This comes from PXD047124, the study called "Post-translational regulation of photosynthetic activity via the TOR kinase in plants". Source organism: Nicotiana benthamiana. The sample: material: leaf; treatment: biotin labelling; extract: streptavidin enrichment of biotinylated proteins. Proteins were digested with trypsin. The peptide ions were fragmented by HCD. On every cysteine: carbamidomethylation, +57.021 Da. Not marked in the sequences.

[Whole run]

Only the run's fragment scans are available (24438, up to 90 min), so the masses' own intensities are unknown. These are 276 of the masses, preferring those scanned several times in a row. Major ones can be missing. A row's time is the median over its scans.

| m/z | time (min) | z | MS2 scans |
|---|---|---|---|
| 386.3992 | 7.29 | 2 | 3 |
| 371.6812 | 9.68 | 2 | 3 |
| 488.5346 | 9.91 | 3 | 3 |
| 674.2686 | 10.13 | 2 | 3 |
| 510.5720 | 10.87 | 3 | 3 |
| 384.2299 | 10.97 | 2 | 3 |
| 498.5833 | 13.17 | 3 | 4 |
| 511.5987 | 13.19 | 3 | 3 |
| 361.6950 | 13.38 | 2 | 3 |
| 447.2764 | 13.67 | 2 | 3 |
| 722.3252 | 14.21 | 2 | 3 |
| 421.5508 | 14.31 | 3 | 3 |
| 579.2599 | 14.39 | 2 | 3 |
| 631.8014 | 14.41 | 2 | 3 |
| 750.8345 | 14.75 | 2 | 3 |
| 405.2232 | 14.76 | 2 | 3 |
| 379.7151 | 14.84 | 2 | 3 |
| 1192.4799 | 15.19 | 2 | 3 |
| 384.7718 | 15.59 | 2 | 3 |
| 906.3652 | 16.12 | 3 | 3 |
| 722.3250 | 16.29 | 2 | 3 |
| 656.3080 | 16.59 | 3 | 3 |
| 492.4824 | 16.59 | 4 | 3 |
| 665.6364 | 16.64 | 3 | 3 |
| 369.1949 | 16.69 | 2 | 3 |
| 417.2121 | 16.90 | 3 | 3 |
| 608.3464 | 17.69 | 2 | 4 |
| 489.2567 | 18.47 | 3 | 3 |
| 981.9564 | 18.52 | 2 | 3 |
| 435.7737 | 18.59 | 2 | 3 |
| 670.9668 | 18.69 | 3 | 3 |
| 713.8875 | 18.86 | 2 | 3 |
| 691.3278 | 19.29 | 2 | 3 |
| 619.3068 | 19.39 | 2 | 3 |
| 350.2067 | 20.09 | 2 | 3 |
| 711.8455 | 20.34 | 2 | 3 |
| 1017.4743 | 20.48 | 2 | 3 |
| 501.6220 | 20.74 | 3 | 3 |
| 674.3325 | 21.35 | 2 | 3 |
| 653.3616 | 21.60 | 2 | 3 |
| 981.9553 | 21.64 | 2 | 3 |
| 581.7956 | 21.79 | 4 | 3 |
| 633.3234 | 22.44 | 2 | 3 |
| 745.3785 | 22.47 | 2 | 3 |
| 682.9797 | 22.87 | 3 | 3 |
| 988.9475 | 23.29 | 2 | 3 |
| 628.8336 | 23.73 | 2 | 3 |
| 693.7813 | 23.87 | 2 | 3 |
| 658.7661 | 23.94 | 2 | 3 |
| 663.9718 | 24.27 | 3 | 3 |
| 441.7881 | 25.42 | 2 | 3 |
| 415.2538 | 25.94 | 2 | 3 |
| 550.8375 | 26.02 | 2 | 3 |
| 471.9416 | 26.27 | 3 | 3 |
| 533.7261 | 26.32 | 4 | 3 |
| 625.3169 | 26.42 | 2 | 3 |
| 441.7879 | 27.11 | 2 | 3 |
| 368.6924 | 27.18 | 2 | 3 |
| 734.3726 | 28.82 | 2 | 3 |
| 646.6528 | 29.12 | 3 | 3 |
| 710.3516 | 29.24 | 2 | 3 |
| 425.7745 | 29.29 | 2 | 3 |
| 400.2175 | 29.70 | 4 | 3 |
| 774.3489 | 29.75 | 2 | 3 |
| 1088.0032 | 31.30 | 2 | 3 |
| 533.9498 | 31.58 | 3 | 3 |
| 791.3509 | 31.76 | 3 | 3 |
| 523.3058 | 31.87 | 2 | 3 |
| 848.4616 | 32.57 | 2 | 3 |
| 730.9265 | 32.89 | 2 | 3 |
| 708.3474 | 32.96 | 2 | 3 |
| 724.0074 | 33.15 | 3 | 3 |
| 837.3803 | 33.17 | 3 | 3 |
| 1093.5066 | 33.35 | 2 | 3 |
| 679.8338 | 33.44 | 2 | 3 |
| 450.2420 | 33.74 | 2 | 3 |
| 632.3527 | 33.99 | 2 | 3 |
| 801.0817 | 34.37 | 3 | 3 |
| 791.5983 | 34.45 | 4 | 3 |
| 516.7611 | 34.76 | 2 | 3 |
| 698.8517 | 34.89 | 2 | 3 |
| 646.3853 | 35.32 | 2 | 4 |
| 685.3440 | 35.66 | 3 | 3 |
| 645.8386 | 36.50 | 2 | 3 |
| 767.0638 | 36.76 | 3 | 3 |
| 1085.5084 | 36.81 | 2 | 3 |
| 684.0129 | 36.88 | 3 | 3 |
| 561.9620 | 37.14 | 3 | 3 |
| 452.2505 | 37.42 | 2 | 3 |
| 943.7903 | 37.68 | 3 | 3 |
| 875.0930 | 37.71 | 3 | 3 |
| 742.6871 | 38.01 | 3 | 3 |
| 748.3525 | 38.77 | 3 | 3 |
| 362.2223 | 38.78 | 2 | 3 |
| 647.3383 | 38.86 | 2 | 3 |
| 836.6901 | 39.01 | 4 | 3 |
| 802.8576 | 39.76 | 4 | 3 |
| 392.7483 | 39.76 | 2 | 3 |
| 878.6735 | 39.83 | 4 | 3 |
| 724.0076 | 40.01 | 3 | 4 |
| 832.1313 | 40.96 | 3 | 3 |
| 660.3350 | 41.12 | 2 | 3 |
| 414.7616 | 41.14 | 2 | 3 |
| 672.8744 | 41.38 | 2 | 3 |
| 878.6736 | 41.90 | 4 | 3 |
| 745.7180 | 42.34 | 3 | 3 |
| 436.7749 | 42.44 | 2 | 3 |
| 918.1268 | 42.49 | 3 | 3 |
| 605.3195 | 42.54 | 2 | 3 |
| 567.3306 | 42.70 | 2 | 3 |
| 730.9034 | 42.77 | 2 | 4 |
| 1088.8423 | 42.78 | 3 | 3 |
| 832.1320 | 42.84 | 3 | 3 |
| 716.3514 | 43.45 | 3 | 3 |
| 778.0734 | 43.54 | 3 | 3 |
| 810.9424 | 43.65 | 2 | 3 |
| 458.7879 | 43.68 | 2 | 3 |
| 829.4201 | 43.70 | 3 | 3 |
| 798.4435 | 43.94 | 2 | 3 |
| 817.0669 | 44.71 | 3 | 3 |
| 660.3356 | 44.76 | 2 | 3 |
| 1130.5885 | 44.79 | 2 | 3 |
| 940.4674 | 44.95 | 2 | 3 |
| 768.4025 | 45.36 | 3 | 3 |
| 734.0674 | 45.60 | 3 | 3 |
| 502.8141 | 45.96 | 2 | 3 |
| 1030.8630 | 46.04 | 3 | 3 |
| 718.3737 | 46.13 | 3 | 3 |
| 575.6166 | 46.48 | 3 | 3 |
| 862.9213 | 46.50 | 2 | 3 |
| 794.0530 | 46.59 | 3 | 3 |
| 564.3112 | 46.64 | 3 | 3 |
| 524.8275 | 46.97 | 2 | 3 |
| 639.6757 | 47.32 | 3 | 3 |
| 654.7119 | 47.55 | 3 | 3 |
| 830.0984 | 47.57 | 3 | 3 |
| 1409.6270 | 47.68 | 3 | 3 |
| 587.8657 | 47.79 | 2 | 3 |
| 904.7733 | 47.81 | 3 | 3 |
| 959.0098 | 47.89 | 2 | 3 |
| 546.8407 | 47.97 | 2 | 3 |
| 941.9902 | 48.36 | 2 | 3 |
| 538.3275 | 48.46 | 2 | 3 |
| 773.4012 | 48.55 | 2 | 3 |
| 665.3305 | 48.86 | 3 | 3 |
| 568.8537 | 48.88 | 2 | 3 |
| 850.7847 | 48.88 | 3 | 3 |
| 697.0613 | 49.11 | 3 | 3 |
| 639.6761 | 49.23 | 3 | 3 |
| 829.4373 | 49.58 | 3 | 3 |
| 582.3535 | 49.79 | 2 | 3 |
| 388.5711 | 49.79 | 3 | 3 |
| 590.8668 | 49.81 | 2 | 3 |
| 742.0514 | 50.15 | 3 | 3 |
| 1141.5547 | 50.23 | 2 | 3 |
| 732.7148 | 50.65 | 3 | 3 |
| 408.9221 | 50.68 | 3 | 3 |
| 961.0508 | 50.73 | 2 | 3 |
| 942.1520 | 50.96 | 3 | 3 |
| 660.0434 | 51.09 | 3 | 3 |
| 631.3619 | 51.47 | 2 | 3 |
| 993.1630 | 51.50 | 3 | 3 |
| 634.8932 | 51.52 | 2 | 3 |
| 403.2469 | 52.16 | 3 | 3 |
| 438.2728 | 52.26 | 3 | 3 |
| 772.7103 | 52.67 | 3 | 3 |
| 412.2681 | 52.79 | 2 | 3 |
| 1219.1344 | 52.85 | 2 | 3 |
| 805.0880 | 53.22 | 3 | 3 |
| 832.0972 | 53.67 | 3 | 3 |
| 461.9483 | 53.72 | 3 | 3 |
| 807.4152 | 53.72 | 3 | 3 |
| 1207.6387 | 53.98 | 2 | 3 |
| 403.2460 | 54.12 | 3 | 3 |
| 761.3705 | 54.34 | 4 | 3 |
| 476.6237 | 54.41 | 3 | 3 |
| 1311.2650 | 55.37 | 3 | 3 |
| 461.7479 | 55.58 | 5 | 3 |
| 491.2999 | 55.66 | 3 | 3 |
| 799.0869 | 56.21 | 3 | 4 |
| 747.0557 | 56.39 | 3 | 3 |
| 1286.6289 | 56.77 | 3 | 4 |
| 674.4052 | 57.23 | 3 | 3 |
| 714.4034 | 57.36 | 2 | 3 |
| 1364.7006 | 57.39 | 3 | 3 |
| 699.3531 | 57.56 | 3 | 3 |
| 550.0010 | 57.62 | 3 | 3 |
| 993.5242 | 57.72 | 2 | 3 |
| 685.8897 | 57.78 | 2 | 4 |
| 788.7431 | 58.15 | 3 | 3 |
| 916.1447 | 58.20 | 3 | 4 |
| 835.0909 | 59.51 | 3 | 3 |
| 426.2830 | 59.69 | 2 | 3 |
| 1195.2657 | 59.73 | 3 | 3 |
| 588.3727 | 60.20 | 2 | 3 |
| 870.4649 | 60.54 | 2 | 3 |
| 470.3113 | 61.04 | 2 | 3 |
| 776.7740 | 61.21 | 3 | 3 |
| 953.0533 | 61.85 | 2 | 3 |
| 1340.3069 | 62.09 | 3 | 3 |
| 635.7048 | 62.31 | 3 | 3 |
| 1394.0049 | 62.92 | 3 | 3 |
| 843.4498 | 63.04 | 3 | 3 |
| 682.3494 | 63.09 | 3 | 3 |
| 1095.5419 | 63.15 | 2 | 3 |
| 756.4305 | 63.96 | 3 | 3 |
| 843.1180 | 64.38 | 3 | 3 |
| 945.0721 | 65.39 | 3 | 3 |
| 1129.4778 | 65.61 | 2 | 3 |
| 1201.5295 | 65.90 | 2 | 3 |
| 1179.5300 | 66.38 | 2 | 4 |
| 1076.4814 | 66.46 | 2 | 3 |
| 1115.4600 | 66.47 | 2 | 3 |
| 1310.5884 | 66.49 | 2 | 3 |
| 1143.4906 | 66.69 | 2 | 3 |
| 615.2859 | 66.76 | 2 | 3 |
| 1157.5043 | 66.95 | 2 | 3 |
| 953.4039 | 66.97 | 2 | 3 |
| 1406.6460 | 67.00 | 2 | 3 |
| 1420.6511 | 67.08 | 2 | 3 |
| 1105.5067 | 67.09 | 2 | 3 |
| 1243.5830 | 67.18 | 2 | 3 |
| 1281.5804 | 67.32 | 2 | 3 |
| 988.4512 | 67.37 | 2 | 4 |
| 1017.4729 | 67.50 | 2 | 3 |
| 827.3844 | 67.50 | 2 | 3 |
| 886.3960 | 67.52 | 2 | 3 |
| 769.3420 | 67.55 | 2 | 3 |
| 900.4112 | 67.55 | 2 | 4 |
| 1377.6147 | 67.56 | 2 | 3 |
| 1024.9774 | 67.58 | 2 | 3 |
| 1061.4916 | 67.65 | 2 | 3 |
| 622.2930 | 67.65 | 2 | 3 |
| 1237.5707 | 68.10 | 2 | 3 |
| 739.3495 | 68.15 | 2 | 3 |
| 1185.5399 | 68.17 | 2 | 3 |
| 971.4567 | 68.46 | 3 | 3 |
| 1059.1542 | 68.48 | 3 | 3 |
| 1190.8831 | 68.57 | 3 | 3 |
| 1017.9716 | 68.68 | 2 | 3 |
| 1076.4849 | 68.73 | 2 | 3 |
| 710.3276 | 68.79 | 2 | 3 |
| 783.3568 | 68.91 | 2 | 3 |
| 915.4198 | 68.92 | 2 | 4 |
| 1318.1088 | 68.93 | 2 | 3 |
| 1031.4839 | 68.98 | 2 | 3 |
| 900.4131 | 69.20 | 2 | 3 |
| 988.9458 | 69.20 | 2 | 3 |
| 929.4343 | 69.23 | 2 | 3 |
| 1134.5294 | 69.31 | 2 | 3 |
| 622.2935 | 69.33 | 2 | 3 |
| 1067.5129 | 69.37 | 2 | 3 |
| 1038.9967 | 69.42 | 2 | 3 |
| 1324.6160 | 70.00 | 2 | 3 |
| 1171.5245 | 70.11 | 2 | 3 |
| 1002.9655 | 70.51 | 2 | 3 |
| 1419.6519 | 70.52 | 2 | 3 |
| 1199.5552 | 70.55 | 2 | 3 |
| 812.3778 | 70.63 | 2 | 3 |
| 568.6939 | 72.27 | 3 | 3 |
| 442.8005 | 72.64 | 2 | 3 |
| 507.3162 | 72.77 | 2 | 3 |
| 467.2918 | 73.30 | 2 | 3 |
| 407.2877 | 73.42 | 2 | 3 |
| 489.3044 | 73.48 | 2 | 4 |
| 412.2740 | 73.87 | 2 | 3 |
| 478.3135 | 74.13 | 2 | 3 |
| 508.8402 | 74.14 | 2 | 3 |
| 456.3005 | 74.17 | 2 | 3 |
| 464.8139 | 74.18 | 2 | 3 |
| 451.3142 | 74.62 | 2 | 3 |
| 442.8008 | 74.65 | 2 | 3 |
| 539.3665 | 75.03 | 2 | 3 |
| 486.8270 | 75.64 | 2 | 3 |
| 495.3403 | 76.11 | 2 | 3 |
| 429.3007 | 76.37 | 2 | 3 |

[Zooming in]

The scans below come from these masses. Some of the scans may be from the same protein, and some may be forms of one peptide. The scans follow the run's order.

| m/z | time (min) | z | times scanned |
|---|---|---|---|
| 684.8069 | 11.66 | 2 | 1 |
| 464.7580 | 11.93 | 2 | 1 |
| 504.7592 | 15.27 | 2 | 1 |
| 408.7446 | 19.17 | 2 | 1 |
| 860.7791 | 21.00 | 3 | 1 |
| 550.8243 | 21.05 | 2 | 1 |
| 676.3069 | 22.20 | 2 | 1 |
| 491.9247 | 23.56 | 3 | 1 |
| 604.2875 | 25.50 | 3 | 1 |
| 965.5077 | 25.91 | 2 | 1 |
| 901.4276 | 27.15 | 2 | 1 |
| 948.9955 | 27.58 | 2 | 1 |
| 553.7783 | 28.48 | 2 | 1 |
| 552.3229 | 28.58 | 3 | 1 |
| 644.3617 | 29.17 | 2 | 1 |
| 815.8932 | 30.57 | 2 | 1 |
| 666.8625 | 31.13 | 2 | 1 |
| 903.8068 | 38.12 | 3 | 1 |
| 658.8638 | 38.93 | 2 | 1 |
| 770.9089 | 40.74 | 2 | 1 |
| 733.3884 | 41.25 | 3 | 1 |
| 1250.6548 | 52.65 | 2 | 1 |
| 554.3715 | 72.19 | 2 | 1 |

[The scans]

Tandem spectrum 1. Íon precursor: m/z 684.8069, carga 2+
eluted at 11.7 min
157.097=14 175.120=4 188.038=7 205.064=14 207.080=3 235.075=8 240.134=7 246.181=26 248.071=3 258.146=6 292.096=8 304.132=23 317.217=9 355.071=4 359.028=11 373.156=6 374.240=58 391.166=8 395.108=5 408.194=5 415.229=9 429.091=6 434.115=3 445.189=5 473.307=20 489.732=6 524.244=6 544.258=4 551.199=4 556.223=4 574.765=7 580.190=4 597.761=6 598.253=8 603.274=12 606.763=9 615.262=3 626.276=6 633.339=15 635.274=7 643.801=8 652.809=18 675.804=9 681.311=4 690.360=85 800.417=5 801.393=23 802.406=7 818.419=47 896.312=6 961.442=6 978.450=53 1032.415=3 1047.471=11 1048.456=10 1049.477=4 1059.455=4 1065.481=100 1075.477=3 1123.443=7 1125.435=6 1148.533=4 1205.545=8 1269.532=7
Explained peaks: 246.181 (y2 +VK), 317.217 (y3 +A), 374.240 (y4 +G), 473.307 (y5 +V), 633.339 (y6 +C), 690.360 (y7 +G), 818.419 (y8 +Q), 978.450 (y9 +C), 489.732 (y9 2+), 1065.481 (y10 +S), 606.763 (y11 2+ +M(ox)), 1269.532 (y12 +G), 635.274 (y12 2+), 157.097 (b2 +VG), 304.132 (b3 +M(ox)), 391.166 (b4 +S), 551.199 (b5 +C), 896.312 (b8 +QGC), 1123.443 (b11 +VGA), 801.393 (y8-NH3), 1047.471 (y10-H2O), 1048.456 (y10-NH3), 524.244 (y10-H2O 2+), 574.765 (y11-CH4SO 2+), 597.761 (y11-H2O 2+), 598.253 (y11-NH3 2+), 1205.545 (y12-CH4SO), 603.274 (y12-CH4SO 2+), 626.276 (y12-H2O 2+), 240.134 (b3-CH4SO), 373.156 (b4-H2O), 652.809 (p-CH4SO 2+), 675.804 (p-H2O 2+), 205.064 (int GM(ox)), 207.080 (int M(ox)S-CO), 235.075 (int M(ox)S), 248.071 (int SC), 292.096 (int GM(ox)S), 395.108 (int M(ox)SC), 445.189 (int QGCV)
Top candidate: VGM(ox)SCQGCVGAVK
Reliability: 99%
Not ruled out: none found
From: Copper transport protein ATX1 isoform X1 (LOC104230148, A0A1U7WV43, Nicotiana sylvestris)

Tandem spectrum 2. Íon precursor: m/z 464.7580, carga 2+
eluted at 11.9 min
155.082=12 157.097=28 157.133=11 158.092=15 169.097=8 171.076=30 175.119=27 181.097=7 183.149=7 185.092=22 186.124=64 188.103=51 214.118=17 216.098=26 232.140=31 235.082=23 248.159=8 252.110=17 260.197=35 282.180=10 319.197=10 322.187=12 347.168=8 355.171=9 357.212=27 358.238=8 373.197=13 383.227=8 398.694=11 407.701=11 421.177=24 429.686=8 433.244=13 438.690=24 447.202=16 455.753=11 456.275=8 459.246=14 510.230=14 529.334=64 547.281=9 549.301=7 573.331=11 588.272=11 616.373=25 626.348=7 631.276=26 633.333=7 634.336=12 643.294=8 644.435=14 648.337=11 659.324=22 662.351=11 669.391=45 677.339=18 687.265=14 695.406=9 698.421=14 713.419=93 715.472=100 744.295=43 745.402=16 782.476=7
Explained peaks: 248.159 (y2 +TK), 319.197 (y3 +A), 529.334 (y5 +PL), 713.419 (y7 +PS), 357.212 (y7 2+), 216.098 (b2 +NT), 695.406 (y7-H2O), 188.103 (a2), 455.753 (p-H2O 2+), 282.180 (int PLA), 383.227 (int PLAT)
Top candidate: NTPSPLATK
Reliability: 80%
Not ruled out: none found
From: Serine/threonine-protein phosphatase 6 regulatory subunit 3-like isoform X3 (LOC104241786, A0A1U7XVT9, Nicotiana sylvestris), if the peptide is right

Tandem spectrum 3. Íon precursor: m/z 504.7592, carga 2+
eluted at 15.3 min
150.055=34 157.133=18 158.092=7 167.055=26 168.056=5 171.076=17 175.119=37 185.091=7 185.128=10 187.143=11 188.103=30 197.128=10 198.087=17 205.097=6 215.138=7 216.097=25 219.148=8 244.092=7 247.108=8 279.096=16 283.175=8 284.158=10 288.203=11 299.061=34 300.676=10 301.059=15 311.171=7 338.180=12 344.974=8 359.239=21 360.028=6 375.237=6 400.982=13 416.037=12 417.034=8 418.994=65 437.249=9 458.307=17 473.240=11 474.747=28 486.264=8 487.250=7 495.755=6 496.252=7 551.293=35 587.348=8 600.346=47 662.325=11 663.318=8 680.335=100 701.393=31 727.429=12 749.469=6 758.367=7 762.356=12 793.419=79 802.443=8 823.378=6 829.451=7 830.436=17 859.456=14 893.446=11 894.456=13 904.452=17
Explained peaks: 175.119 (y1 +R), 338.180 (y2 +Y), 437.249 (y3 +V), 551.293 (y4 +N), 680.335 (y5 +E), 793.419 (y6 +I), 216.097 (b2 +NT), 158.092 (y1-NH3), 662.325 (y5-H2O), 198.087 (b2-H2O), 311.171 (b3-H2O), 188.103 (a2), 495.755 (p-H2O 2+)
Top candidate: NTIENVYR
Reliability: 99%
Not ruled out: none found
From: Serine/threonine-protein phosphatase 6 regulatory subunit 3-like isoform X3 (LOC104241786, A0A1U7XVT9, Nicotiana sylvestris)

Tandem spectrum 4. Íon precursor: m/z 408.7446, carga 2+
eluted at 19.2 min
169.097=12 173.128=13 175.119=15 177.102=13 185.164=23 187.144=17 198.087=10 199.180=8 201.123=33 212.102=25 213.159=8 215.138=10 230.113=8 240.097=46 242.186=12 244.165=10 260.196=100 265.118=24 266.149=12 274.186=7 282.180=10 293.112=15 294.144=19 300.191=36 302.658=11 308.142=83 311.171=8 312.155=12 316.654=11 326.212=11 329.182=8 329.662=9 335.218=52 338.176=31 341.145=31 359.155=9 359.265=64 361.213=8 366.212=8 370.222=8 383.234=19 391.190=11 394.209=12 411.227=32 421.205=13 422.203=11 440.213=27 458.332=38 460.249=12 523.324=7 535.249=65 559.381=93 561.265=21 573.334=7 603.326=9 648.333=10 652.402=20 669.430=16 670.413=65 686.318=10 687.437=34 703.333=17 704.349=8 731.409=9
Explained peaks: 260.196 (y2 +LK), 359.265 (y3 +V), 458.332 (y4 +V), 559.381 (y5 +T), 687.437 (y6 +Q), 359.155 (b3 +(ac)-SQT), 242.186 (y2-H2O), 669.430 (y6-H2O), 670.413 (y6-NH3), 335.218 (y6-H2O 2+), 240.097 (b2-H2O), 341.145 (b3-H2O), 440.213 (b4-H2O), 230.113 (a2), 173.128 (int TV-CO), 185.164 (int VL-CO), 201.123 (int TV), 213.159 (int VL), 282.180 (int TVV-H2O), 300.191 (int TVV), 311.171 (int QTV-H2O), 329.182 (int QTV)
Top candidate: (ac)-SQTVVLK
Reliability: 99%
Not ruled out: none found
From: Copper transport protein ATX1 isoform X1 (LOC104230148, A0A1U7WV43, Nicotiana sylvestris)

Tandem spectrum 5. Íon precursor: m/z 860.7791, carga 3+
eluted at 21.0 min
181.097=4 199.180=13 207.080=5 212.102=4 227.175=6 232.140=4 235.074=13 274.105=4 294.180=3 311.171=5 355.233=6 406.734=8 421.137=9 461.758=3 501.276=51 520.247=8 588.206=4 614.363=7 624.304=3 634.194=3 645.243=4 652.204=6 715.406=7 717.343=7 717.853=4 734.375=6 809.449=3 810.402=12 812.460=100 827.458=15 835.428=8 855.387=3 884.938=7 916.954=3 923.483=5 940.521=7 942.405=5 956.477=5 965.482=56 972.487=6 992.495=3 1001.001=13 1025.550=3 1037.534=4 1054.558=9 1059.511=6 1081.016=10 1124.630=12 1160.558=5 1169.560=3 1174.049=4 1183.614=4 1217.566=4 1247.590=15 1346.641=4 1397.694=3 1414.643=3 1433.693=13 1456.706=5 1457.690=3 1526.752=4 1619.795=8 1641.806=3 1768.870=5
Explained peaks: 232.140 (y2 +GR), 501.276 (y5 +PAT), 614.363 (y6 +L), 715.406 (y7 +T), 812.460 (y8 +P), 406.734 (y8 2+), 940.521 (y9 +Q), 1054.558 (y10 +N), 1183.614 (y11 +E), 1456.706 (y14 +SGE), 227.175 (b2 +II), 355.233 (b3 +Q), 827.458 (b7), 1025.550 (b9 +PT), 1124.630 (b10 +V), 1526.752 (b14), 1768.870 (b16 +NQ), 884.938 (b16 2+), 923.483 (y9-NH3), 461.758 (y9-H2O 2+), 1037.534 (y10-NH3), 809.449 (b7-H2O), 199.180 (a2), 274.105 (int SGE)
Top candidate: IIQTDKQPTVSGEENQPTLPATGR
Reliability: 99%
Not ruled out: none found
From: Serine/threonine-protein phosphatase 6 regulatory subunit 3-like isoform X3 (LOC104241786, A0A1U7XVT9, Nicotiana sylvestris)
Probable co-eluting peptide: M(ox)SGECAPNVSVSVSTSHTTISGGGSR (3+, m/z 861.06): 235.074 (b2), 421.137 (b4), 520.247 (y6), 652.204 (b6), 734.375 (y8), 835.428 (y9), 972.487 (y10), 1059.511 (y11), 1160.558 (y12), 1247.590 (y13), 1433.693 (y15), 1619.795 (y17)

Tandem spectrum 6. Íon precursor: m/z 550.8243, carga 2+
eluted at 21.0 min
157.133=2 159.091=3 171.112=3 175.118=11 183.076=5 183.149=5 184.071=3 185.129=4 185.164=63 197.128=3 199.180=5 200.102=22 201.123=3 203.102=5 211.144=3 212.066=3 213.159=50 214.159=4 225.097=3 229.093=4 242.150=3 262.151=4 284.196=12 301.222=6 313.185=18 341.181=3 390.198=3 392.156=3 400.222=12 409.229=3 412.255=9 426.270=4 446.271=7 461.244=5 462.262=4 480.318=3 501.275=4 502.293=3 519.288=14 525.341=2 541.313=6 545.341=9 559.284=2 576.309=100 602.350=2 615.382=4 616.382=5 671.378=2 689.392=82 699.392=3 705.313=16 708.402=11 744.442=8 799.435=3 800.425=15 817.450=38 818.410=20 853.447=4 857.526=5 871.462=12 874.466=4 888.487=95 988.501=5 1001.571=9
Explained peaks: 175.118 (y1 +R), 262.151 (y2 +S), 462.262 (y4 +SI), 519.288 (y5 +G), 576.309 (y6 +G), 689.392 (y7 +L), 817.450 (y8 +Q), 409.229 (y8 2+), 888.487 (y9 +A), 1001.571 (y10 +L), 213.159 (b2 +VL), 284.196 (b3 +A), 412.255 (b4 +Q), 525.341 (b5 +L), 501.275 (y5-H2O), 559.284 (y6-NH3), 671.378 (y7-H2O), 799.435 (y8-H2O), 800.425 (y8-NH3), 400.222 (y8-H2O 2+), 871.462 (y9-NH3), 708.402 (b8-H2O), 185.164 (a2), 157.133 (int LA-CO), 171.112 (int LG), 185.129 (int LA), 200.102 (int AQ), 201.123 (int SI), 242.150 (int QL), 313.185 (int LAQ), 426.270 (int LAQL)
Top candidate: VLAQLGGSISR
Reliability: 99%
Not ruled out: none found
From: Signal recognition particle 54 kDa protein (LOC104231836, A0A1U7X8E1, Nicotiana sylvestris)

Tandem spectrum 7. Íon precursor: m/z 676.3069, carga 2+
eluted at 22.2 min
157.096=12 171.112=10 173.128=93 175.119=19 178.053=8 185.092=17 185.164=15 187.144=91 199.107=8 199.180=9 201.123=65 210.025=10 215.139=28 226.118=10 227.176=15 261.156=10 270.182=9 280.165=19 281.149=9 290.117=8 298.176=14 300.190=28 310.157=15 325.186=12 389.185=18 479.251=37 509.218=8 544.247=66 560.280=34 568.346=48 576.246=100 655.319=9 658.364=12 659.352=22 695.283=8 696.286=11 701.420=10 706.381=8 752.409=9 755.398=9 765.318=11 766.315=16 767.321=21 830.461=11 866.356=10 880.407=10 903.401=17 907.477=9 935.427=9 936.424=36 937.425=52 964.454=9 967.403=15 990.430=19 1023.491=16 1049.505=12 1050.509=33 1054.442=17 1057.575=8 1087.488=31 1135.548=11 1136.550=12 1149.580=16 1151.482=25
Explained peaks: 175.119 (y1 +R), 866.356 (y6), 967.403 (y7 +T), 1054.442 (y8 +S), 1151.482 (y9 +P), 576.246 (y9 2+), 201.123 (b2 +SI), 298.176 (b3 +P), 655.319 (y5-CH4SO), 903.401 (y7-CH4SO), 990.430 (y8-CH4SO), 1087.488 (y9-CH4SO), 544.247 (y9-CH4SO 2+), 280.165 (b3-H2O), 173.128 (a2), 270.182 (a3)
Top candidate: SIPSTM(ox)M(ox)YSFR
Reliability: 99%
Not ruled out: none found
From: Serine/threonine-protein phosphatase 6 regulatory subunit 3-like isoform X3 (LOC104241786, A0A1U7XVT9, Nicotiana sylvestris)

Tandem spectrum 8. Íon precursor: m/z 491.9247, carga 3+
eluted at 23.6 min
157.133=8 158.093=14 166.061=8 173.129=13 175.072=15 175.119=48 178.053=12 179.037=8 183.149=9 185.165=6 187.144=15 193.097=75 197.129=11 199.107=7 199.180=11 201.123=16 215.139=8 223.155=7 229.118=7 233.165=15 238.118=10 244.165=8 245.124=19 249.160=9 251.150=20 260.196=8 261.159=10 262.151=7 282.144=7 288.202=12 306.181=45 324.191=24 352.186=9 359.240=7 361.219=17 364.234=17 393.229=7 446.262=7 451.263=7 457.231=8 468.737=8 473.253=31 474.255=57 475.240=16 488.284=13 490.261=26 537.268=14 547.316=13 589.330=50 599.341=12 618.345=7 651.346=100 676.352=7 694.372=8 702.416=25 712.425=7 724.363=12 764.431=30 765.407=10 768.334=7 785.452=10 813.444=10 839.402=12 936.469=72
Explained peaks: 260.196 (y2 +LK), 446.262 (y4 +DA), 676.352 (y6 +ET), 936.469 (y8 +PY), 468.737 (y8 2+), 537.268 (y9 2+ +H), 175.072 (b2 +SS)
Top candidate: SSLLHPYETDALK
Reliability: 90%
Not ruled out: none found
From: protein-serine/threonine phosphatase (LOC104248502, A0A1U7YG38, Nicotiana sylvestris)

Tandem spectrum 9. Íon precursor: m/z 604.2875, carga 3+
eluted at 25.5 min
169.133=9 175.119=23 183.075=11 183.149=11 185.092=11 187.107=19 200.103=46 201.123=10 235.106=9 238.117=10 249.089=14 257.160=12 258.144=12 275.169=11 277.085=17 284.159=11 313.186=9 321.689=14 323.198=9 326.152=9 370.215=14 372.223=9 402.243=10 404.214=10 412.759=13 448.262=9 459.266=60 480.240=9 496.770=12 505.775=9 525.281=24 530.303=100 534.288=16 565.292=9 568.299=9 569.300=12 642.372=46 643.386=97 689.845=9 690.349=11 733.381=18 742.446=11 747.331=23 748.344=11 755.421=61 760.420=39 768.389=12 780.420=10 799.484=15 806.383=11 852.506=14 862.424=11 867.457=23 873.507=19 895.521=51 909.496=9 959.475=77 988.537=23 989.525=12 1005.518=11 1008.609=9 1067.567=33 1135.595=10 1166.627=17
Explained peaks: 275.169 (y2 +QK), 404.214 (y3 +E), 323.198 (y5 2+ +LK), 760.420 (y6 +D), 873.507 (y7 +I), 988.537 (y8 +D), 1135.595 (y9 +F), 568.299 (y9 2+), 689.845 (y11 2+ +EN), 277.085 (b2 +M(ox)E), 257.160 (y2-H2O), 258.144 (y2-NH3), 249.089 (a2), 690.349 (y11 2+ 13C)
Top candidate: M(ox)EGVENFDIDLKEQK
Reliability: 90%
Not ruled out: none found
From: Copper transport protein ATX1 isoform X1 (LOC104230148, A0A1U7WV43, Nicotiana sylvestris)
Probable co-eluting peptide: VM(ox)LRPAAPGTGVIAGGAVR (3+, m/z 603.68): 175.119 (y1), 402.243 (y4), 459.266 (y5), 530.303 (y6), 643.386 (y7), 755.421 (b7), 909.496 (b9), 1067.567 (b11), 1166.627 (b12)

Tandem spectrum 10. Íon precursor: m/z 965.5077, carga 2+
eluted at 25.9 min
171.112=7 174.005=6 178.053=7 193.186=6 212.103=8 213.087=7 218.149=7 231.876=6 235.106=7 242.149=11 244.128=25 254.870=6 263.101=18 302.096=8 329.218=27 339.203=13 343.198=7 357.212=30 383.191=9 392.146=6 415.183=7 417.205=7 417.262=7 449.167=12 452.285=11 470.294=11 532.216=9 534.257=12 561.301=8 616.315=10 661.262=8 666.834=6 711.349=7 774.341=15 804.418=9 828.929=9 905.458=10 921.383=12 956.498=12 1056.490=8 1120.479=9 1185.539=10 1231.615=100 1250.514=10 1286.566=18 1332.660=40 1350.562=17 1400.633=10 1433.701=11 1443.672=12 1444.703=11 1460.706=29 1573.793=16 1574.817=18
Explained peaks: 218.149 (y2 +AK), 804.418 (y8), 905.458 (y9 +T), 1231.615 (y12 +PTQ), 616.315 (y12 2+), 1332.660 (y13 +T), 666.834 (y13 2+), 1460.706 (y14 +Q), 1573.793 (y15 +I), 244.128 (b3 +SVG), 357.212 (b4 +I), 470.294 (b5 +I), 1443.672 (y14-NH3), 339.203 (b4-H2O), 452.285 (b5-H2O), 329.218 (a4), 956.498 (p-H2O 2+), 171.112 (int GI), 242.149 (int IQ), 343.198 (int IQT), 415.183 (int ADEV)
Top candidate: SVGIIQTPTQTTAADEVAK
Reliability: 90%
Not ruled out: none found
From: protein-serine/threonine phosphatase (LOC104248502, A0A1U7YG38, Nicotiana sylvestris)

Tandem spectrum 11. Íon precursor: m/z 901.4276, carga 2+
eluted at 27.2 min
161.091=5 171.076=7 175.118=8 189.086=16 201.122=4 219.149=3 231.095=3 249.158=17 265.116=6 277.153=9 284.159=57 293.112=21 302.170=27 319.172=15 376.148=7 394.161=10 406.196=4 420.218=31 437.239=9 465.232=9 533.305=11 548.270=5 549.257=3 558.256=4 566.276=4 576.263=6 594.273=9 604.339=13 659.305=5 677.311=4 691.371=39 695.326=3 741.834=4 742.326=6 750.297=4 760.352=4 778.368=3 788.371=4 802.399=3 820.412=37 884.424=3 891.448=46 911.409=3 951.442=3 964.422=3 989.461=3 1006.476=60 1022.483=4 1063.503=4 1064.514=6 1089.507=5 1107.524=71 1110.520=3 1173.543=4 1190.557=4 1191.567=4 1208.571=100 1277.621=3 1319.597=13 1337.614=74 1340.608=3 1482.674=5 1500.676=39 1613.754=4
Explained peaks: 175.118 (y1 +R), 319.172 (y3 +GS), 420.218 (y4 +T), 533.305 (y5 +I), 604.339 (y6 +A), 691.371 (y7 +S), 820.412 (y8 +E), 891.448 (y9 +A), 1006.476 (y10 +D), 1107.524 (y11 +T), 1208.571 (y12 +T), 1337.614 (y13 +E), 1500.676 (y14 +Y), 1613.754 (y15 +L), 189.086 (b2 +TS), 302.170 (b3 +L), 465.232 (b4 +Y), 594.273 (b5 +E), 695.326 (b6 +T), 802.399 (y8-H2O), 1089.507 (y11-H2O), 1190.557 (y12-H2O), 1319.597 (y13-H2O), 1482.674 (y14-H2O), 741.834 (y14-H2O 2+), 742.326 (y14-NH3 2+), 171.076 (b2-H2O), 284.159 (b3-H2O), 576.263 (b5-H2O), 677.311 (b6-H2O), 964.422 (b9-H2O), 161.091 (a2), 437.239 (a4), 566.276 (a5), 201.122 (int SL), 231.095 (int ET), 249.158 (int LY-CO), 265.116 (int YE-CO), 277.153 (int LY), 293.112 (int YE), 376.148 (int YET-H2O), 394.161 (int YET), 406.196 (int LYE), 1191.567 (y12-H2O 13C)
Top candidate: TSLYETTDAESAITGSR
Reliability: 99%
Not ruled out: none found
From: a variant or close relative of Protein NRT1/ PTR FAMILY 8.3-like isoform X1 (LOC104248926, A0A1U7YXX9, Nicotiana sylvestris)

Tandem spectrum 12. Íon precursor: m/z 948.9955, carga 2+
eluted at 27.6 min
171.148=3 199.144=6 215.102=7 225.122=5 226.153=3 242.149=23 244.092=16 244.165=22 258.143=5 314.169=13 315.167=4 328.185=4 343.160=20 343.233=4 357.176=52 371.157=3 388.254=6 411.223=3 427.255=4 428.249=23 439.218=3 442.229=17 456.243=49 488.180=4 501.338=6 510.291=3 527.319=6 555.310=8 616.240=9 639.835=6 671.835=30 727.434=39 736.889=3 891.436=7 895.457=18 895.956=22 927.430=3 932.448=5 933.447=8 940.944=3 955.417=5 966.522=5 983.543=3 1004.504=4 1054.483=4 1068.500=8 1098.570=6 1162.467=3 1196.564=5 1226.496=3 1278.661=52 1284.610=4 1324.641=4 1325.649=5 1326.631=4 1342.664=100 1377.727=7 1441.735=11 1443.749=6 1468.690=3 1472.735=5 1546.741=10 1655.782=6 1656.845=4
Explained peaks: 388.254 (y3 +LQK), 501.338 (y4 +L), 727.434 (y6 +PE), 983.543 (y8 +QQ), 1098.570 (y9 +D), 1342.664 (y11 +PM(ox)), 671.835 (y11 2+), 1441.735 (y12 +V), 242.149 (b2 +IQ), 357.176 (b3 +D), 456.243 (b4 +V), 555.310 (b5 +V), 258.143 (y2-NH3), 966.522 (y8-NH3), 1278.661 (y11-CH4SO), 1324.641 (y11-H2O), 1325.649 (y11-NH3), 639.835 (y11-CH4SO 2+), 1377.727 (y12-CH4SO), 225.122 (b2-NH3), 439.218 (b4-NH3), 428.249 (a4), 527.319 (a5), 171.148 (int VV-CO), 199.144 (int VV), 215.102 (int DV), 244.092 (int QD), 314.169 (int DVV), 343.160 (int QDV), 411.223 (int DVVP), 442.229 (int QDVV), 488.180 (int PM(ox)DQ), 616.240 (int PM(ox)DQQ)
Top candidate: IQDVVPM(ox)DQQPELLQK
Reliability: 90%
Not ruled out: none found
From: Signal recognition particle 54 kDa protein (LOC104231836, A0A1U7X8E1, Nicotiana sylvestris)

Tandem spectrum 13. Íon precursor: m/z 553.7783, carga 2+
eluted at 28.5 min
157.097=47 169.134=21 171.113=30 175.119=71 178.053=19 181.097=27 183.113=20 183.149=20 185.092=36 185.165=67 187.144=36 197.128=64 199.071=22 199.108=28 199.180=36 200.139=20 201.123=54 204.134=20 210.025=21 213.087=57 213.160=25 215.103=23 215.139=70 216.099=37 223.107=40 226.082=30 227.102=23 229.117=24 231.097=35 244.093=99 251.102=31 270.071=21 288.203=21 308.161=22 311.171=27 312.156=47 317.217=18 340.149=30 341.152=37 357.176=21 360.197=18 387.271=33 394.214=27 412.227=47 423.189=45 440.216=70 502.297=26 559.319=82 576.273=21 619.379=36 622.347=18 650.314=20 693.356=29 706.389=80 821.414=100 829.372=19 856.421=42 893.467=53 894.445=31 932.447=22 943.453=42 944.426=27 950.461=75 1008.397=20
Explained peaks: 175.119 (y1 +R), 288.203 (y2 +I), 387.271 (y3 +V), 502.297 (y4 +D), 559.319 (y5 +G), 706.389 (y6 +F), 821.414 (y7 +D), 950.461 (y8 +E), 157.097 (b2 +GV)
Top candidate: GVEDFGDVIR
Reliability: 99%
Not ruled out: none found
From: Uncharacterized protein LOC104249147 (LOC104249147, A0A1U7YYM5, Nicotiana sylvestris)

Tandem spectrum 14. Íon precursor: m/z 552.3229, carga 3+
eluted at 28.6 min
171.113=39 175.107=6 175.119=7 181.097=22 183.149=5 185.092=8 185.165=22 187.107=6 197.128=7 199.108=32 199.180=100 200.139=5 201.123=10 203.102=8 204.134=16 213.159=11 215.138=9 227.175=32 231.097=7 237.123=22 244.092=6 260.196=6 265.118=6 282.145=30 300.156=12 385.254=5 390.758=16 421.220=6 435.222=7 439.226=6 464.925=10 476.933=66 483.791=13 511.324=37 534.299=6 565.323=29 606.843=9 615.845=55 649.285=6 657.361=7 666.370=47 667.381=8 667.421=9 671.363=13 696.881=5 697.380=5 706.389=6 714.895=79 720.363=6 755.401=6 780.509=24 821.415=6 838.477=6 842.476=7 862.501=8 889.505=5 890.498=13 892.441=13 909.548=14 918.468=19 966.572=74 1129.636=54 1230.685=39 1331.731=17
Explained peaks: 204.134 (y2 +GK), 511.324 (y5 +PPL), 667.421 (y6 +R), 780.509 (y7 +L), 390.758 (y7 2+), 909.548 (y8 +E), 966.572 (y9 +G), 483.791 (y9 2+), 1129.636 (y10 +Y), 565.323 (y10 2+), 1230.685 (y11 +T), 615.845 (y11 2+), 1331.731 (y12 +T), 666.370 (y12 2+), 714.895 (y13 2+ +P), 476.933 (y13 3+), 227.175 (b2 +IL), 187.107 (y2-NH3), 606.843 (y11-H2O 2+), 657.361 (y12-H2O 2+), 706.389 (y13-NH3 2+), 199.180 (a2), 171.113 (int LG), 175.107 (int TT-CO), 181.097 (int PT-H2O), 185.092 (int TT-H2O), 199.108 (int PT), 203.102 (int TT), 237.123 (int TY-CO), 265.118 (int TY), 282.145 (int PTT-H2O), 300.156 (int PTT), 649.285 (int PTTYGE)
Top candidate: ILPTTYGELRPPLGK
Reliability: 99%
Not ruled out: none found
From: Serine/threonine-protein phosphatase 6 regulatory subunit 3-like isoform X3 (LOC104241786, A0A1U7XVT9, Nicotiana sylvestris)

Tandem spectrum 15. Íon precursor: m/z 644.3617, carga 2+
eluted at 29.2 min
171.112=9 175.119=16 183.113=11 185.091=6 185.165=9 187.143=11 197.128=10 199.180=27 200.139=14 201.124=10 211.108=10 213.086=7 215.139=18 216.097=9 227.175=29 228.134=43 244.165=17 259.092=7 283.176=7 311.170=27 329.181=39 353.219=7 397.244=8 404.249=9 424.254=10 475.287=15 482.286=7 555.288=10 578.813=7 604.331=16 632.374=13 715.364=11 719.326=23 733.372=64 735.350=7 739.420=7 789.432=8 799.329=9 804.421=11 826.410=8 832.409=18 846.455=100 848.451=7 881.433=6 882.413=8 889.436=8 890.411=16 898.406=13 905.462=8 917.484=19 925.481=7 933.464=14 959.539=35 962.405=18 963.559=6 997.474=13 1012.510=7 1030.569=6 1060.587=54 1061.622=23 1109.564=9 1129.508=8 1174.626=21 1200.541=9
Explained peaks: 404.249 (y4), 475.287 (y5 +A), 604.331 (y6 +E), 733.372 (y7 +E), 846.455 (y8 +I), 959.539 (y9 +L), 1060.587 (y10 +T), 1174.626 (y11 +N), 228.134 (b2 +IN), 329.181 (b3 +T), 715.364 (y7-H2O), 578.813 (y11-H2O 2+), 211.108 (b2-NH3), 311.170 (b3-H2O), 424.254 (b4-H2O), 200.139 (a2), 183.113 (int SL-H2O), 187.143 (int TL-CO), 197.128 (int TL-H2O), 199.180 (int LI-CO), 201.124 (int SL), 215.139 (int TL), 216.097 (int NT), 227.175 (int LI), 259.092 (int EE)
Top candidate: INTLIEEAGSLK
Reliability: 99%
Not ruled out: none found
From: AP-4 complex subunit mu (LOC104228720, A0A1U7WXZ7, Nicotiana sylvestris)

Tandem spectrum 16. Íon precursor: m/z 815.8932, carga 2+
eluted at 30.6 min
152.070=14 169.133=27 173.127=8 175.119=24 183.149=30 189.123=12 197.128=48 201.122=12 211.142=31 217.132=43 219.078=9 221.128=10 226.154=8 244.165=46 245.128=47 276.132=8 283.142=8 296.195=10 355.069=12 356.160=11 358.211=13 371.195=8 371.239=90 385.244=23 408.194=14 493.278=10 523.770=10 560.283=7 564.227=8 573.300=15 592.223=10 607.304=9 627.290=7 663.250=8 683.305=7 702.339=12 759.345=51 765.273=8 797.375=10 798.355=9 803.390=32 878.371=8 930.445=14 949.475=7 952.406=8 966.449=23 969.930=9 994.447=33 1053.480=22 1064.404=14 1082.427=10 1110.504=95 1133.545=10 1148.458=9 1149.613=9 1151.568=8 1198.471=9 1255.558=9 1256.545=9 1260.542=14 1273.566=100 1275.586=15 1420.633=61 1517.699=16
Explained peaks: 175.119 (y1 +R), 371.239 (y3 +PV), 573.300 (y5 +SD), 702.339 (y6 +E), 803.390 (y7 +T), 966.449 (y8 +Y), 1053.480 (y9 +S), 1110.504 (y10 +G), 1273.566 (y11 +Y), 1420.633 (y12 +F), 1517.699 (y13 +P), 759.345 (y13 2+), 211.142 (b2 +IP), 358.211 (b3 +F), 1260.542 (b11), 1255.558 (y11-H2O), 1256.545 (y11-NH3), 560.283 (b5-H2O), 183.149 (a2), 169.133 (int PV-CO), 197.128 (int PV), 217.132 (int PF-CO), 245.128 (int PF), 408.194 (int PFY)
Top candidate: IPFYGSYTESDPVR
Reliability: 99%
Not ruled out: none found
From: a variant or close relative of Signal recognition particle 54 kDa protein (LOC104231836, A0A1U7X8E1, Nicotiana sylvestris)

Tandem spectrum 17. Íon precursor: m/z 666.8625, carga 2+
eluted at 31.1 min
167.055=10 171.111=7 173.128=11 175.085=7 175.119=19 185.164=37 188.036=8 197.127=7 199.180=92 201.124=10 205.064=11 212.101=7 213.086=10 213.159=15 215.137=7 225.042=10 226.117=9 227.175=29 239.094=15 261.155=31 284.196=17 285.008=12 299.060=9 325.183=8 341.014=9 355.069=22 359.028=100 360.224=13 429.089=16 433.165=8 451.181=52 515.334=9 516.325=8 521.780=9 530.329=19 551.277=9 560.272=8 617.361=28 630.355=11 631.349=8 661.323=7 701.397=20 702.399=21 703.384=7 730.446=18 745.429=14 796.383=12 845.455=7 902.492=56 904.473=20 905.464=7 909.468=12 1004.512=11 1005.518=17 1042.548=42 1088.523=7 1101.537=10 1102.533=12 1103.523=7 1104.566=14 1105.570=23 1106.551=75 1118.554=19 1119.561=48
Explained peaks: 261.155 (y2 +NK), 360.224 (y3 +V), 530.329 (y5 +GL), 617.361 (y6 +S), 730.446 (y7 +L), 902.492 (y9 +GD), 1106.551 (y11 +GM(ox)), 227.175 (b2 +LL), 284.196 (b3 +G), 1042.548 (y11-CH4SO), 199.180 (a2)
Top candidate: LLGM(ox)GDLSGLVNK
Reliability: 99%
Not ruled out: none found
From: Signal recognition particle 54 kDa protein (LOC104231836, A0A1U7X8E1, Nicotiana sylvestris)

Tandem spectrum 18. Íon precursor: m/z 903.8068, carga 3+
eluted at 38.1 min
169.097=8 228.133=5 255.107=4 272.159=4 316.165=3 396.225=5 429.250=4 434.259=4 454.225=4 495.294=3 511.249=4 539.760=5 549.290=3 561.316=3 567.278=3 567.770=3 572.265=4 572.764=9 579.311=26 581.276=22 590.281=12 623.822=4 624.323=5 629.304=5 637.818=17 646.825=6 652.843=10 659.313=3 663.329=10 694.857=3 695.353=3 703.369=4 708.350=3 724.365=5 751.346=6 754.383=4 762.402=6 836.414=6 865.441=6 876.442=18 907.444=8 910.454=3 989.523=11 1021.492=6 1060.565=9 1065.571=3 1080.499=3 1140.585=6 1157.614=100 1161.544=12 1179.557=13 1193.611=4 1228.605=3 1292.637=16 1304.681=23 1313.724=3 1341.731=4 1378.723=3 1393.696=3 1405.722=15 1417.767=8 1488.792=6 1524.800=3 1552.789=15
Explained peaks: 434.259 (y4), 549.290 (y5 +D), 663.329 (y6 +N), 762.402 (y7 +V), 876.442 (y8 +N), 989.523 (y9 +I), 1060.565 (y10 +A), 1157.614 (y11 +P), 579.311 (y11 2+), 1304.681 (y12 +F), 652.843 (y12 2+), 1417.767 (y13 +L), 561.316 (b4), 708.350 (b5 +M(ox)), 836.414 (b6 +Q), 907.444 (b7 +A), 454.225 (b7 2+), 1021.492 (b8 +N), 511.249 (b8 2+), 539.760 (b9 2+ +G), 1179.557 (b10 +T), 590.281 (b10 2+), 1292.637 (b11 +L), 646.825 (b11 2+), 1405.722 (b12 +L), 703.369 (b12 2+), 1552.789 (b13 +F), 1140.585 (y11-NH3), 272.159 (b4-H2O 2+), 1161.544 (b10-H2O), 581.276 (b10-H2O 2+), 637.818 (b11-H2O 2+), 1341.731 (b12-CH4SO), 694.857 (b12-NH3 2+), 1488.792 (b13-CH4SO), 1524.800 (a13), 169.097 (int PA), 228.133 (int IN), 316.165 (int FPA), 396.225 (int PAIN), 429.250 (int LFPA), 495.294 (int PAINV), 695.353 (b12-NH3 2+ 13C)
Top candidate: RLYQM(ox)QANGTLLFPAINVNDSVTK
Reliability: 99%
Not ruled out: none found
From: Adenosylhomocysteinase (SAHH, P68172, Nicotiana sylvestris)

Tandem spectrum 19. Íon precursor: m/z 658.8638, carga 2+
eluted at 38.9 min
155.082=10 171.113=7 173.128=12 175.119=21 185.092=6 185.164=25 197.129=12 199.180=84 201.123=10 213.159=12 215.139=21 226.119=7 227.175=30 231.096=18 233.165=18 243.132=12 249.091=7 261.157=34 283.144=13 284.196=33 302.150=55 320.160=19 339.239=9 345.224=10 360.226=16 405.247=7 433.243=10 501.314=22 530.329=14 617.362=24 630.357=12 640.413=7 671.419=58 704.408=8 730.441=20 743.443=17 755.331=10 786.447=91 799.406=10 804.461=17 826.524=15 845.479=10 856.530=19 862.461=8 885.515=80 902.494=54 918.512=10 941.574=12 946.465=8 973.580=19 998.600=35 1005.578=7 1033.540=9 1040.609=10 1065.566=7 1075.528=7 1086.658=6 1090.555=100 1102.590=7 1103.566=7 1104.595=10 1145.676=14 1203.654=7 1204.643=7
Relative to scan 17, this peptide measures about 16.00 Da lighter. Recurring here: scan 17's b2, b3, y2, y3, y5, y6, y7 and y9. Moved by the same mass: scan 17's y11 to 1090.555.
Explained peaks: 261.157 (y2 +NK), 360.226 (y3 +V), 530.329 (y5 +GL), 617.362 (y6 +S), 730.441 (y7 +L), 845.479 (y8 +D), 902.494 (y9 +G), 1033.540 (y10 +M), 1090.555 (y11 +G), 1203.654 (y12 +L), 227.175 (b2 +LL), 284.196 (b3 +G), 199.180 (a2)
Top candidate: LLGMGDLSGLVNK
Reliability: 99%
Not ruled out: none found
From: Signal recognition particle 54 kDa protein (LOC104231836, A0A1U7X8E1, Nicotiana sylvestris)

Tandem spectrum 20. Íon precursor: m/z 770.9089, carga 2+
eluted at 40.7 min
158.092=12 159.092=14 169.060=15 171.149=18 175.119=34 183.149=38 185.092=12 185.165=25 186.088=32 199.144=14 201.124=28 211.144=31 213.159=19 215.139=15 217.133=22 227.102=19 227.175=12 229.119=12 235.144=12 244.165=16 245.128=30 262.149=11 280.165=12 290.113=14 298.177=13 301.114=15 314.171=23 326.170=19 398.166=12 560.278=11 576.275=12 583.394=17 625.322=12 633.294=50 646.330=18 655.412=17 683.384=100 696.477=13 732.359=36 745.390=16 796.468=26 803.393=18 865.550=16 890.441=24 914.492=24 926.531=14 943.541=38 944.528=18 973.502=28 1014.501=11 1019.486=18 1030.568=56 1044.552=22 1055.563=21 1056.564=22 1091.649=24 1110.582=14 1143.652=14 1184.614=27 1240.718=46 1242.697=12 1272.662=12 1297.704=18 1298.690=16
Explained peaks: 175.119 (y1 +R), 683.384 (y6), 796.468 (y7 +L), 943.541 (y8 +F), 1030.568 (y9 +S), 1143.652 (y10 +L), 186.088 (b2 +NA), 301.114 (b3 +D), 398.166 (b4 +P), 169.060 (b2-NH3), 158.092 (a2), 280.165 (int PLS-H2O), 298.177 (int PLS), 326.170 (int DPL)
Top candidate: NADPLSFLPNPSLR
Reliability: 99%
Not ruled out: none found
From: protein-serine/threonine phosphatase (LOC104248502, A0A1U7YG38, Nicotiana sylvestris)

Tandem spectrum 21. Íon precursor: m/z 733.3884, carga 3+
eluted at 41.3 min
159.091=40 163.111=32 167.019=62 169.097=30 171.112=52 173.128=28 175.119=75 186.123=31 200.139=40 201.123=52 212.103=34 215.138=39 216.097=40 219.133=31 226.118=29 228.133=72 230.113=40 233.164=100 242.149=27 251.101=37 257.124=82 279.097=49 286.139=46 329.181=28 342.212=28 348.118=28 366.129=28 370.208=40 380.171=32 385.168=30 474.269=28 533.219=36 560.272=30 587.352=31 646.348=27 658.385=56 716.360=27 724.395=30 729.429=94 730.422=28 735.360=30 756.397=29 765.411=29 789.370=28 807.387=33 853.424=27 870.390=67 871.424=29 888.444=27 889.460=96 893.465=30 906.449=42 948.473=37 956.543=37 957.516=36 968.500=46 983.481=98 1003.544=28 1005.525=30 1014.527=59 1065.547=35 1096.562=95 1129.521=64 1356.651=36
Explained peaks: 175.119 (y1 +R), 474.269 (y4 +AID), 587.352 (y5 +L), 658.385 (y6 +A), 729.429 (y7 +A), 956.543 (y9 +NL), 1014.527 (y18 2+), 171.112 (b2 +AV), 286.139 (b3 +D), 1129.521 (b10), 1356.651 (b12 +IN), 735.360 (b13 2+ +L), 1005.525 (y18-H2O 2+), 889.460 (b17-H2O 2+), 370.208 (int NLAA)
Top candidate: AVDFARPQDEINLAALAIDR
Reliability: 99%
Not ruled out: none found
From: Wall-associated receptor kinase-like 14 (LOC104241326, A0A1U7XR77, Nicotiana sylvestris)

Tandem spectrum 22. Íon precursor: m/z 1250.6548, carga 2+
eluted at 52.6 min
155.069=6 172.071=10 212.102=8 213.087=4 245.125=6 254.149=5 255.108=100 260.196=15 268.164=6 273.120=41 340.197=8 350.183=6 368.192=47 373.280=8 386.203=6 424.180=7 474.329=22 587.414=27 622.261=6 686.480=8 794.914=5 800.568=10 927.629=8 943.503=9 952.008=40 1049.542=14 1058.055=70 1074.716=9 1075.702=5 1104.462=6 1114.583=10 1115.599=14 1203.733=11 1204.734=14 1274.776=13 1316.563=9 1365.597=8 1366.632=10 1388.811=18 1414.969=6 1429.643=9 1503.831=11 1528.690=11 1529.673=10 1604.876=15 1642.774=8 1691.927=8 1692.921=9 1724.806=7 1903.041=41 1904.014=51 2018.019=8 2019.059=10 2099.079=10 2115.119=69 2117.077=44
Explained peaks: 260.196 (y2 +IK), 373.280 (y3 +I), 474.329 (y4 +T), 587.414 (y5 +L), 686.480 (y6 +V), 927.629 (y8 +QL), 1203.733 (y10 +EF), 1274.776 (y11 +A), 1388.811 (y12 +N), 1503.831 (y13 +D), 1604.876 (y14 +T), 1691.927 (y15 +S), 1903.041 (y17 +PN), 952.008 (y17 2+), 2018.019 (y18 +D), 2115.119 (y19 +P), 1058.055 (y19 2+), 1114.583 (y20 2+ +I), 172.071 (b2 +NG), 273.120 (b3 +T), 386.203 (b4 +I), 943.503 (y17-NH3 2+), 1049.542 (y19-NH3 2+), 255.108 (b3-H2O), 368.192 (b4-H2O), 245.125 (a3), 212.102 (int PN), 213.087 (int PD), 424.180 (int PDPN), 1204.734 (y10 13C), 1692.921 (y15 13C)
Top candidate: NGTIPDPNSTDNAEFQLVLTIIK
Reliability: 99%
Not ruled out: none found
From: Adenosylhomocysteinase (SAHH, P68172, Nicotiana sylvestris)

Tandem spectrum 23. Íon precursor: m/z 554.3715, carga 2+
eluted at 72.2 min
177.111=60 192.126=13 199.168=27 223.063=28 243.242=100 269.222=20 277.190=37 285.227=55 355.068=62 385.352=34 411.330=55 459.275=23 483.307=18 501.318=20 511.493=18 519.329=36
Explained peaks: no ion series assigned
Top candidate: no confident match

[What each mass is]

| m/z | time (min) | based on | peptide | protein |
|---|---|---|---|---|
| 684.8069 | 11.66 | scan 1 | VGM(ox)SCQGCVGAVK | Copper transport protein ATX1 isoform X1 (A0A1U7WV43) |
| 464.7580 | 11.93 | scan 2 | NTPSPLATK (uncertain) | Serine/threonine-protein phosphatase 6 regulatory subunit 3-like isoform X3 (A0A1U7XVT9), if the peptide is right |
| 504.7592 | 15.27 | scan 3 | NTIENVYR | Serine/threonine-protein phosphatase 6 regulatory subunit 3-like isoform X3 (A0A1U7XVT9) |
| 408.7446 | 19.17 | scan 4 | (ac)-SQTVVLK | Copper transport protein ATX1 isoform X1 (A0A1U7WV43) |
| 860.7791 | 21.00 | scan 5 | IIQTDKQPTVSGEENQPTLPATGR | Serine/threonine-protein phosphatase 6 regulatory subunit 3-like isoform X3 (A0A1U7XVT9) |
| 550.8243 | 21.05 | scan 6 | VLAQLGGSISR | Signal recognition particle 54 kDa protein (A0A1U7X8E1) |
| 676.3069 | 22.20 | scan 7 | SIPSTM(ox)M(ox)YSFR | Serine/threonine-protein phosphatase 6 regulatory subunit 3-like isoform X3 (A0A1U7XVT9) |
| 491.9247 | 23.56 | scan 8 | SSLLHPYETDALK | protein-serine/threonine phosphatase (A0A1U7YG38) |
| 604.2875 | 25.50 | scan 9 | M(ox)EGVENFDIDLKEQK | Copper transport protein ATX1 isoform X1 (A0A1U7WV43) |
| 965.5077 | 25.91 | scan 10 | SVGIIQTPTQTTAADEVAK | protein-serine/threonine phosphatase (A0A1U7YG38) |
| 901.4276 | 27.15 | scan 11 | TSLYETTDAESAITGSR | a variant or close relative of Protein NRT1/ PTR FAMILY 8.3-like isoform X1 (A0A1U7YXX9) |
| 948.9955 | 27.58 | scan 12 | IQDVVPM(ox)DQQPELLQK | Signal recognition particle 54 kDa protein (A0A1U7X8E1) |
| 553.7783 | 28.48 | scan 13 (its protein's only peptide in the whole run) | GVEDFGDVIR | Uncharacterized protein LOC104249147 (A0A1U7YYM5) (rests on one peptide) |
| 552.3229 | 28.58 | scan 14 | ILPTTYGELRPPLGK | Serine/threonine-protein phosphatase 6 regulatory subunit 3-like isoform X3 (A0A1U7XVT9) |
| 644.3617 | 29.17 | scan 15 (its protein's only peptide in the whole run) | INTLIEEAGSLK | AP-4 complex subunit mu (A0A1U7WXZ7) (rests on one peptide) |
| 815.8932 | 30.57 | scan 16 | IPFYGSYTESDPVR | a variant or close relative of Signal recognition particle 54 kDa protein (A0A1U7X8E1) |
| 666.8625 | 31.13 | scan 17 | LLGM(ox)GDLSGLVNK | Signal recognition particle 54 kDa protein (A0A1U7X8E1) |
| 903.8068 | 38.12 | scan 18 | RLYQM(ox)QANGTLLFPAINVNDSVTK | SAHH |
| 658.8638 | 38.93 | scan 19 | LLGMGDLSGLVNK | Signal recognition particle 54 kDa protein (A0A1U7X8E1) |
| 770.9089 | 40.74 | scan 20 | NADPLSFLPNPSLR | protein-serine/threonine phosphatase (A0A1U7YG38) |
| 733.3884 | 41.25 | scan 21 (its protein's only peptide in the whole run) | AVDFARPQDEINLAALAIDR | Wall-associated receptor kinase-like 14 (A0A1U7XR77) (rests on one peptide) |
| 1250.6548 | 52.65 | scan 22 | NGTIPDPNSTDNAEFQLVLTIIK | SAHH |
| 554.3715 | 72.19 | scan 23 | unlabelled | - |

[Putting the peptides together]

- Scans 1, 4 and 9: 3 peptides of Copper transport protein ATX1 isoform X1 (LOC104230148, A0A1U7WV43, Nicotiana sylvestris). These scans cover residues 2-21 and 27-41 of its 86 residues.
- Scans 3, 5, 7 and 14: 4 peptides of Serine/threonine-protein phosphatase 6 regulatory subunit 3-like isoform X3 (LOC104241786, A0A1U7XVT9, Nicotiana sylvestris). These scans cover residues 271-281, 319-333, 412-435 and 485-492 of its 853 residues. Scan 2 may belong here too.
- Scans 6, 12, 16, 17 and 19: 4 peptides of Signal recognition particle 54 kDa protein (LOC104231836, A0A1U7X8E1, Nicotiana sylvestris) or of its close relatives.
- Scans 8, 10 and 20: 3 peptides of protein-serine/threonine phosphatase (LOC104248502, A0A1U7YG38, Nicotiana sylvestris). These scans cover residues 413-425, 506-519 and 729-747 of its 1241 residues.
- Scans 18 and 22: 2 peptides of Adenosylhomocysteinase (SAHH, P68172, Nicotiana sylvestris). These scans cover residues 160-182 and 212-235 of its 485 residues.